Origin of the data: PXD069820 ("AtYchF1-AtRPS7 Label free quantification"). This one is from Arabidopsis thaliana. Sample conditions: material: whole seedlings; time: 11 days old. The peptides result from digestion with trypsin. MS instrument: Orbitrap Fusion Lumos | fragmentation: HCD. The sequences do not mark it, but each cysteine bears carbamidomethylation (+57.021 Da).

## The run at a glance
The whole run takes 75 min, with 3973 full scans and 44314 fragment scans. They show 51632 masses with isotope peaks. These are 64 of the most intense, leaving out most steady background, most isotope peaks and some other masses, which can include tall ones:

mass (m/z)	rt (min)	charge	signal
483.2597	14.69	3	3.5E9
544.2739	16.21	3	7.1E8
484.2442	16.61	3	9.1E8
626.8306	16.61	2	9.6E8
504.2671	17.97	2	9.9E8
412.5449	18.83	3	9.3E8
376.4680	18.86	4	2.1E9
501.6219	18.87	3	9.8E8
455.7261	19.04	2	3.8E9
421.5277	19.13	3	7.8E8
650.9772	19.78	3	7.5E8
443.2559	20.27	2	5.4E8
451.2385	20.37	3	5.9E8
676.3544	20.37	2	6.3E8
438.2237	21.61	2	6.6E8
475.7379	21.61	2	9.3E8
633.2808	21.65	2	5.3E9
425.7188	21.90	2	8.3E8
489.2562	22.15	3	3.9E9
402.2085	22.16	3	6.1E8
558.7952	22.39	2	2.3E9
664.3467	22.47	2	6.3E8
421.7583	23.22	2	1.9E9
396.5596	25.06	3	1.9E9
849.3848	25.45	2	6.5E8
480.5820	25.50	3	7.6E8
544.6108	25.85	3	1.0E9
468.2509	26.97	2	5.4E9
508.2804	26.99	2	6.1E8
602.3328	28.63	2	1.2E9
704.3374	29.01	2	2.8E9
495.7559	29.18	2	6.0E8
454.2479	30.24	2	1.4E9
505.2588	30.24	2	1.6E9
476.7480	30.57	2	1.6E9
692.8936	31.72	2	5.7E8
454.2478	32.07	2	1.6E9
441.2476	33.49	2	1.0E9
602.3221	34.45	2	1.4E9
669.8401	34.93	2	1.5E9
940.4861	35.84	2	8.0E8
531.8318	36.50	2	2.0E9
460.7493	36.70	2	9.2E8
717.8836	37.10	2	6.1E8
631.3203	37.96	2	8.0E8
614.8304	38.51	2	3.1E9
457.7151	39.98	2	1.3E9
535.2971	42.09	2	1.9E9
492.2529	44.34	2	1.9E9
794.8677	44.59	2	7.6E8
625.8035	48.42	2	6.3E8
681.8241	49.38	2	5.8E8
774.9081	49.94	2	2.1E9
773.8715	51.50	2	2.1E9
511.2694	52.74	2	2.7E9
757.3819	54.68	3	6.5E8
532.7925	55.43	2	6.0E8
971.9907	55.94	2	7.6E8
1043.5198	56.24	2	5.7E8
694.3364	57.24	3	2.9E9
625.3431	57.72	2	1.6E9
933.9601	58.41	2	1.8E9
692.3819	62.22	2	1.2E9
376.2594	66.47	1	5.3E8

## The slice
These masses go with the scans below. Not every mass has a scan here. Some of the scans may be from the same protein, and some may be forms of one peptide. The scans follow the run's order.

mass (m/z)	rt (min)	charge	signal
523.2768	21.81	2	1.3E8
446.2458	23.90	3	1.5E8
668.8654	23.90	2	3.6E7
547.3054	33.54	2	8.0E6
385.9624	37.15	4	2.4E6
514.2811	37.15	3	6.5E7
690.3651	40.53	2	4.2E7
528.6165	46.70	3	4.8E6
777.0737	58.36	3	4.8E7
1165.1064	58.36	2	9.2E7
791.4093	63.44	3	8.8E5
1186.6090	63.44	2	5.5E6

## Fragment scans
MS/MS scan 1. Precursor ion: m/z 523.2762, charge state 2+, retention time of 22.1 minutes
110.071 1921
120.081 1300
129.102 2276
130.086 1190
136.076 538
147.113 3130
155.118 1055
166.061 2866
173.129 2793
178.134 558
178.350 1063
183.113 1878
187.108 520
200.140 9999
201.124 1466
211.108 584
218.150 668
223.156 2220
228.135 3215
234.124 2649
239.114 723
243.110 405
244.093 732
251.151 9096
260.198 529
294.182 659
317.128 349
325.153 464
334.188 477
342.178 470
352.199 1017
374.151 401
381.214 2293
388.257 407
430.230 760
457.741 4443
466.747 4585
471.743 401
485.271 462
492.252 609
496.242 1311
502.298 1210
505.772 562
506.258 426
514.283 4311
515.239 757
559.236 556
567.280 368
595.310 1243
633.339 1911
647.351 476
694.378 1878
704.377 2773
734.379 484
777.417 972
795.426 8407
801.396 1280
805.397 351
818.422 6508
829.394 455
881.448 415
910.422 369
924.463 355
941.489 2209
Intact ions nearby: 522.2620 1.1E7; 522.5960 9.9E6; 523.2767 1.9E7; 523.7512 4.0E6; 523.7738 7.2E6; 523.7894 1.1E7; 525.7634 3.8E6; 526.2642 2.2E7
Best match: NLNAMNQLK (confidence 0.99)
Annotation:
m/z 129.102: y1-H2O
m/z 130.086: y1-NH3
m/z 147.113: y1
m/z 200.140: a2
m/z 211.108: b2-NH3
m/z 228.135: b2
m/z 260.198: y2
m/z 317.128: internal-NAM
m/z 325.153: b3-NH3
m/z 342.178: b3
m/z 374.151: internal-MNQ
m/z 388.257: y3
m/z 457.741: y8-NH3++
m/z 485.271: y4-NH3
m/z 502.298: y4
m/z 633.339: y5
m/z 704.377: y6
m/z 801.396: y7-NH3
m/z 818.422: y7

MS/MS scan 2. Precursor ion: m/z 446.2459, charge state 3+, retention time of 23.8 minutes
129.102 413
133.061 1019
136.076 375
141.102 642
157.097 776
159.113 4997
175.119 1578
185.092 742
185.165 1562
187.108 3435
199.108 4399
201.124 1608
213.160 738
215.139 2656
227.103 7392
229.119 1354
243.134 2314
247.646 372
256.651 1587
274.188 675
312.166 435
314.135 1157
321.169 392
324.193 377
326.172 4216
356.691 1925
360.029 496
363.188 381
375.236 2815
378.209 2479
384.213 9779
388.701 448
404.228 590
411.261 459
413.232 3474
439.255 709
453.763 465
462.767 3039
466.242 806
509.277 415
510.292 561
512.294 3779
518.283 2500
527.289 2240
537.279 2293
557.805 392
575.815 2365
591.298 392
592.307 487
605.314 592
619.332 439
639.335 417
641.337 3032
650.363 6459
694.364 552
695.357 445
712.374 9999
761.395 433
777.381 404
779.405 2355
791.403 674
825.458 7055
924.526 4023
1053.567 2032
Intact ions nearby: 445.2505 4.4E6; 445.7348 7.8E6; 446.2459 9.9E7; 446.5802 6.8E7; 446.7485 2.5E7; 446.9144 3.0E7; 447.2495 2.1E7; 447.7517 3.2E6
Best match: VSPEVIAEHTVR (confidence 0.99)
Annotation:
m/z 157.097: internal-SP-CO
m/z 159.113: a2
m/z 175.119: y1
m/z 185.092: internal-SP
m/z 185.165: internal-VI-CO
m/z 187.108: b2
m/z 199.108: internal-PE-CO
m/z 201.124: internal-TV
m/z 213.160: internal-VI
m/z 227.103: internal-PE
m/z 229.119: internal-EV
m/z 247.646: y4-H2O++
m/z 256.651: y4++
m/z 274.188: y2
m/z 312.166: y5-H2O++
m/z 314.135: internal-SPE
m/z 321.169: y5++
m/z 326.172: internal-PEV
m/z 356.691: y6++
m/z 375.236: y3
m/z 384.213: y10+++
m/z 404.228: y7-H2O++
m/z 413.232: y7++
m/z 439.255: internal-PEVI
m/z 453.763: y8-H2O++
m/z 462.767: y8++
m/z 510.292: internal-PEVIA
m/z 512.294: y4
m/z 518.283: y9-H2O++
m/z 527.289: y9++
m/z 575.815: y10++
m/z 619.332: y11++
m/z 639.335: internal-PEVIAE
m/z 641.337: y5
m/z 694.364: y6-H2O
m/z 712.374: y6
m/z 825.458: y7
m/z 924.526: y8
m/z 1053.567: y9
Probably co-isolated: LELAQYR (2+, m/z 446.75): b2 243.134, y3 466.242, y4 537.279, y5 650.363, y6 779.405

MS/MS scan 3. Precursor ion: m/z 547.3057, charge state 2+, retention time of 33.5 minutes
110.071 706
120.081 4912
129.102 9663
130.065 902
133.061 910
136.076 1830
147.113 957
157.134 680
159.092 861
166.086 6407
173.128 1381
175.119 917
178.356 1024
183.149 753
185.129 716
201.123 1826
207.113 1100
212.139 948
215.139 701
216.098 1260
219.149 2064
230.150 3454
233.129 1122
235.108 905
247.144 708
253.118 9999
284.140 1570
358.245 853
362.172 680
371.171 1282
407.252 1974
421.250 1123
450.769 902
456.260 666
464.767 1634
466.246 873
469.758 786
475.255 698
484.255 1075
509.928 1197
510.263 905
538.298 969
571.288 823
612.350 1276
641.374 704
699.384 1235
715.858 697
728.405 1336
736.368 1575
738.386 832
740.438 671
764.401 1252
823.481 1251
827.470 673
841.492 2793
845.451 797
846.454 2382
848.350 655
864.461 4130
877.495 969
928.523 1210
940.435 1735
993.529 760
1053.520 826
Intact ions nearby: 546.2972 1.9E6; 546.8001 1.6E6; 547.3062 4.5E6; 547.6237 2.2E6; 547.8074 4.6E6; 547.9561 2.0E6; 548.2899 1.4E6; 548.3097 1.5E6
Best match: TKKPWSLSF (confidence 0.99)
Annotation:
m/z 120.081: imm. F
m/z 159.092: imm. W
m/z 166.086: y1
m/z 173.128: internal-SL-CO
m/z 201.123: internal-SL
m/z 212.139: b2-H2O
m/z 219.149: b4-H2O++
m/z 230.150: b2
m/z 235.108: y2-H2O
m/z 253.118: y2
m/z 284.140: internal-PW
m/z 358.245: b3
m/z 371.171: internal-PWS
m/z 421.250: b7++
m/z 464.767: b8++
m/z 484.255: internal-PWSL
m/z 538.298: precursor-H2O++
m/z 571.288: internal-PWSLS
m/z 641.374: b5
m/z 728.405: b6
m/z 736.368: y6
m/z 823.481: b7-H2O
m/z 841.492: b7
m/z 846.454: y7-H2O
m/z 864.461: y7
m/z 928.523: b8

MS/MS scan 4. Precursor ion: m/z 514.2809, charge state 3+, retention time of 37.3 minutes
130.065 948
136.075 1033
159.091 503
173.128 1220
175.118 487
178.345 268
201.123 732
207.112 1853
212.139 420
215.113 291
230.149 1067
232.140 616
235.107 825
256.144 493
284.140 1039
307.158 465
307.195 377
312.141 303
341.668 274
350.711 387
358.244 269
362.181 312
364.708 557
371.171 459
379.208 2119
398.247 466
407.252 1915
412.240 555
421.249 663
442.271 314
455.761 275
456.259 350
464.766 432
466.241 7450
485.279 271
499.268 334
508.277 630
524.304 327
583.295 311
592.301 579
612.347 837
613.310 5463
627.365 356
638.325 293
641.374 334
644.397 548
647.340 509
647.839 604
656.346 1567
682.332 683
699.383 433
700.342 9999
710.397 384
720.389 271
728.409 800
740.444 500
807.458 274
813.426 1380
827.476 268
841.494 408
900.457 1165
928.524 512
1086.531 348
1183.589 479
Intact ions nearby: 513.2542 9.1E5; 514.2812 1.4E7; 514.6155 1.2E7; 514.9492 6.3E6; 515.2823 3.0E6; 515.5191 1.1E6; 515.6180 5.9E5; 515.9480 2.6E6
Compared with scan 3, this peptide measures about 447.22 Da heavier. Shared peaks include scan 3's b2, b3, b5, b6, b7, b7++, b8 and b8++. Moved by the same mass: that scan's y1 to 613.310 (y5 here), y2 to 700.342 (y6 here), y6 to 1183.589 (y10 here).
Best match: TKKPWSLSFSFGR (confidence 0.99)
Annotation:
m/z 159.091: imm. W
m/z 173.128: internal-SL-CO
m/z 175.118: y1
m/z 201.123: internal-SL
m/z 207.112: internal-SF-CO
m/z 212.139: b2-H2O
m/z 215.113: y2-NH3
m/z 230.149: b2
m/z 232.140: y2
m/z 235.107: internal-SF
m/z 256.144: internal-PW-CO
m/z 284.140: internal-PW
m/z 307.158: y5++
m/z 341.668: y6-H2O++
m/z 358.244: b3
m/z 362.181: y3-NH3
m/z 364.708: b6++
m/z 371.171: internal-PWS
m/z 379.208: y3
m/z 412.240: b7-H2O++
m/z 421.249: b7++
m/z 455.761: b8-H2O++
m/z 464.766: b8++
m/z 466.241: y4
m/z 499.268: internal-KPWS
m/z 508.277: precursor-H2O+++
m/z 583.295: y10-H2O++
m/z 592.301: y10++
m/z 613.310: y5
m/z 641.374: b5
m/z 647.340: y11-H2O++
m/z 647.839: y11-H2O++ isotope
m/z 656.346: y11++
m/z 682.332: y6-H2O
m/z 700.342: y6
m/z 710.397: b6-H2O
m/z 720.389: y12++
m/z 728.409: b6
m/z 813.426: y7
m/z 841.494: b7
m/z 900.457: y8
m/z 928.524: b8
m/z 1086.531: y9
m/z 1183.589: y10

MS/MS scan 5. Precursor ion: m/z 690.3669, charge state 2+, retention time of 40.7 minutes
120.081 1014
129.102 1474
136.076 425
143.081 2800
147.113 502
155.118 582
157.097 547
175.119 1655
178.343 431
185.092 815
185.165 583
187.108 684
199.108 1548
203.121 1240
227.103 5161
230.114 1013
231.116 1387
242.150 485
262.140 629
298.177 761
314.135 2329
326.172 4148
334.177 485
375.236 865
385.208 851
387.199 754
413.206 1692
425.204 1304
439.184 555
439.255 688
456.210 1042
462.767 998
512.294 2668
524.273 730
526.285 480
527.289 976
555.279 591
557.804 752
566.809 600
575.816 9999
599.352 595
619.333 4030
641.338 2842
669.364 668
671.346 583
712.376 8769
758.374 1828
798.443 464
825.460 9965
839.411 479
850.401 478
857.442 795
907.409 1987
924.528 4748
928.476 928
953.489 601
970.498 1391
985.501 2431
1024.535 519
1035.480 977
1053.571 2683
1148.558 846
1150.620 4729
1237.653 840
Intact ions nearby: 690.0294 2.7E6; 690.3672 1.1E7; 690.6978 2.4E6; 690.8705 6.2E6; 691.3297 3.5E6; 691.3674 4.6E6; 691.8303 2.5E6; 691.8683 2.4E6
Compared with scan 2, the neutral mass is about 43.00 Da heavier. The peaks in common include that scan's y6, y7, y8, y8++, y9, y9++, y10++ and y11++. Shifted by that mass: scan 2's b2 to 230.114.
Best match: (+43.01)-VSPEVIAEHTVR (confidence 0.85)
Annotation:
m/z 143.081: b1
m/z 157.097: internal-SP-CO
m/z 175.119: y1
m/z 185.092: internal-SP
m/z 199.108: internal-PE-CO
m/z 227.103: internal-PE
m/z 230.114: b2
m/z 314.135: internal-SPE
m/z 326.172: internal-PEV
m/z 375.236: y3
m/z 413.206: internal-SPEV
m/z 439.255: internal-PEVI
m/z 456.210: b4
m/z 462.767: y8++
m/z 512.294: y4
m/z 527.289: y9++
m/z 555.279: b5
m/z 566.809: y10-H2O++
m/z 575.816: y10++
m/z 619.333: y11++
m/z 641.338: y5
m/z 712.376: y6
m/z 825.460: y7
m/z 924.528: y8
m/z 1053.571: y9
m/z 1150.620: y10
m/z 1237.653: y11

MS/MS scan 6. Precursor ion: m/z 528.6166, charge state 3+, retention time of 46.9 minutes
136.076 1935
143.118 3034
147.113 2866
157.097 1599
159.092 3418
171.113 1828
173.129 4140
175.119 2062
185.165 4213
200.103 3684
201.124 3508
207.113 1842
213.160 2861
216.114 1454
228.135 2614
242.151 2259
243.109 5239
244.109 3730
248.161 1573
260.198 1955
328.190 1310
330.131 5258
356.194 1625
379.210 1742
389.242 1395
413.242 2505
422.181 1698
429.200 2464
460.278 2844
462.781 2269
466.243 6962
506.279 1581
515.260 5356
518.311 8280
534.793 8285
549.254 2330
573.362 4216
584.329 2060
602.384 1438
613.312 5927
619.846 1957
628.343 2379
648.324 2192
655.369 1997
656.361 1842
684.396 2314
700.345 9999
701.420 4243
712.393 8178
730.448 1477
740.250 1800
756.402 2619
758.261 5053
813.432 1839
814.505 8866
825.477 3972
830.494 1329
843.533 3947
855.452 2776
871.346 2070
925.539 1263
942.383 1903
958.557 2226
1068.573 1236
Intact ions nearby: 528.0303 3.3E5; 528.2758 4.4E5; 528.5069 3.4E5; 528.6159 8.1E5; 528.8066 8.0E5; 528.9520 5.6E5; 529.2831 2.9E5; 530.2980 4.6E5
Best match: (+43.01)-TKKPWSLSFSFGR (confidence 0.40) / TK(+43.01)KPWSLSFSFGR (confidence 0.30) / TKK(+43.01)PWSLSFSFGR (confidence 0.10)
Positional isomers that this scan does not fully resolve.
Annotation (first sequence):
m/z 159.092: imm. W
m/z 175.119: y1
m/z 379.210: y3
m/z 466.243: y4
m/z 613.312: y5
m/z 656.361: y11++
m/z 684.396: b5
m/z 700.345: y6
m/z 813.432: y7

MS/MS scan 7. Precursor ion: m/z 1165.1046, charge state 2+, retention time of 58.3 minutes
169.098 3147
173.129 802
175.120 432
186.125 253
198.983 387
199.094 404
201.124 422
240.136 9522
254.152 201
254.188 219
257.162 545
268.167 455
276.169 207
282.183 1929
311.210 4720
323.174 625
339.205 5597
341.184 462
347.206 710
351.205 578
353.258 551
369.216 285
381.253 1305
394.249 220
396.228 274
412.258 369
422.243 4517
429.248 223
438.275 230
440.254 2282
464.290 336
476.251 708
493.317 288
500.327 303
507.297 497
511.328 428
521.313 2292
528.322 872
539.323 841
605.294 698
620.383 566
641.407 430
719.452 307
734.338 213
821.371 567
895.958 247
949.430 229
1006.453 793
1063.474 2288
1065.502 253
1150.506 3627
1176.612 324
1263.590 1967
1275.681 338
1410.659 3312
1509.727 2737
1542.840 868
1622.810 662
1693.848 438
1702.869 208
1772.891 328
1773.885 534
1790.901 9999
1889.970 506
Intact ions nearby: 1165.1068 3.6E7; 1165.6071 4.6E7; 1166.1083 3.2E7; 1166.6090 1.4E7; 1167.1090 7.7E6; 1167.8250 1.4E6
Best match: TVPAAVPAIVFLSGGQSEEEATR (confidence 0.99)
Annotation:
m/z 169.098: internal-PA
m/z 173.129: a2
m/z 175.120: y1
m/z 201.124: b2
m/z 240.136: internal-PAA
m/z 268.167: internal-VPA
m/z 276.169: y2
m/z 282.183: internal-PAI
m/z 339.205: internal-VPAA
m/z 347.206: y3
m/z 351.205: b4-H2O
m/z 369.216: b4
m/z 381.253: internal-VPAI
m/z 412.258: a5
m/z 422.243: b5-H2O
m/z 440.254: b5
m/z 476.251: y4
m/z 507.297: internal-PAAVPA
m/z 511.328: a6
m/z 521.313: b6-H2O
m/z 528.322: internal-PAIVF
m/z 539.323: b6
m/z 605.294: y5
m/z 641.407: internal-PAIVFL
m/z 734.338: y6
m/z 821.371: y7
m/z 895.958: y17++
m/z 949.430: y8
m/z 1006.453: y9
m/z 1063.474: y10
m/z 1150.506: y11
m/z 1263.590: y12
m/z 1410.659: y13
m/z 1509.727: y14
m/z 1622.810: y15
m/z 1693.848: y16
m/z 1772.891: y17-H2O
m/z 1773.885: y17-NH3
m/z 1790.901: y17
m/z 1889.970: y18

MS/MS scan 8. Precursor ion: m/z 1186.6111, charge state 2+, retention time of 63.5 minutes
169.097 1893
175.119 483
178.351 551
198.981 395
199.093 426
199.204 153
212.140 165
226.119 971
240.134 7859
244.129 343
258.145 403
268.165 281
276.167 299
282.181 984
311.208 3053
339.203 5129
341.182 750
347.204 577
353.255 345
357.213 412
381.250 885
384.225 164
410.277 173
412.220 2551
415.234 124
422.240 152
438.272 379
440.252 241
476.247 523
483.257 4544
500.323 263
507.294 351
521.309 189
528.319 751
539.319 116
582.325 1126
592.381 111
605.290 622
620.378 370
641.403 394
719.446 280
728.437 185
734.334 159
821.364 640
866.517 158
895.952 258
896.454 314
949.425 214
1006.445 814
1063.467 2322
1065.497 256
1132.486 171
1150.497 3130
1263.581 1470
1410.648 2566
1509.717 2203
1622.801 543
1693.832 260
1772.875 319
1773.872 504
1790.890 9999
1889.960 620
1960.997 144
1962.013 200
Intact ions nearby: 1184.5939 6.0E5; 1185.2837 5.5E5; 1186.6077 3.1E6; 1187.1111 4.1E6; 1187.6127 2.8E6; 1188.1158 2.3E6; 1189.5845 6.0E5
Relative to scan 7, this peptide measures about 43.01 Da heavier. The peaks in common include scan 7's y12, y13, y14, y15, y16, y17, y17++ and y18. Moved by the same mass: scan 7's b4 to 412.220, b5 to 483.257, b6 to 582.325.
Best match: (+43.01)-TVPAAVPAIVFLSGGQSEEEATR (confidence 0.90)
Annotation:
m/z 169.097: internal-PA
m/z 175.119: y1
m/z 226.119: b2-H2O
m/z 240.134: internal-PAA
m/z 244.129: b2
m/z 258.145: internal-LSG
m/z 268.165: internal-VPA
m/z 276.167: y2
m/z 282.181: internal-PAI
m/z 339.203: internal-VPAA
m/z 341.182: b3
m/z 347.204: y3
m/z 381.250: internal-VPAI
m/z 384.225: a4
m/z 412.220: b4
m/z 476.247: y4
m/z 483.257: b5
m/z 507.294: internal-PAAVPA
m/z 528.319: internal-PAIVF
m/z 582.325: b6
m/z 605.290: y5
m/z 641.403: internal-PAIVFL
m/z 734.334: y6
m/z 821.364: y7
m/z 895.952: y17++
m/z 896.454: y17++ isotope
m/z 949.425: y8
m/z 1006.445: y9
m/z 1063.467: y10
m/z 1132.486: y11-H2O
m/z 1150.497: y11
m/z 1263.581: y12
m/z 1410.648: y13
m/z 1509.717: y14
m/z 1622.801: y15
m/z 1693.832: y16
m/z 1772.875: y17-H2O
m/z 1773.872: y17-NH3
m/z 1790.890: y17
m/z 1889.960: y18
m/z 1960.997: y19
m/z 1962.013: y19 isotope

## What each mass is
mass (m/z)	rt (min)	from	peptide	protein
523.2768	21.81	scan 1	NLNAMNQLK	FBA8 (or a close relative)
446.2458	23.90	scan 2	VSPEVIAEHTVR	FBA8
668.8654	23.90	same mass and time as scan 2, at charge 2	VSPEVIAEHTVR	FBA8
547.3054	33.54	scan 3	TKKPWSLSF	FBA8 (or a close relative)
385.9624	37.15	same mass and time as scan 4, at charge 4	TKKPWSLSFSFGR	FBA8 (or a close relative)
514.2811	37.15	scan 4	TKKPWSLSFSFGR	FBA8 (or a close relative)
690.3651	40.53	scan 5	(+43.01)-VSPEVIAEHTVR	FBA8
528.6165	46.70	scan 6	(+43.01)-TKKPWSLSFSFGR (only a guess)	FBA8 (or a close relative), if the peptide is right
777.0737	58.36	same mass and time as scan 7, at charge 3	TVPAAVPAIVFLSGGQSEEEATR	FBA8 (or a close relative)
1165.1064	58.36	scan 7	TVPAAVPAIVFLSGGQSEEEATR	FBA8 (or a close relative)
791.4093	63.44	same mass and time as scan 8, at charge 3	(+43.01)-TVPAAVPAIVFLSGGQSEEEATR	FBA8 (or a close relative)
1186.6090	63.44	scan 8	(+43.01)-TVPAAVPAIVFLSGGQSEEEATR	FBA8 (or a close relative)

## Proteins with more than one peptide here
- Scans 1, 2, 3, 4, 5, 7 and 8: 5 peptides of Fructose-bisphosphate aldolase 8, cytosolic (FBA8, Q9LF98). These scans cover residues 238-249 and 254-298 of its 358 residues. 4 of the peptides could also come from a close relative. Scan 6 may belong here too.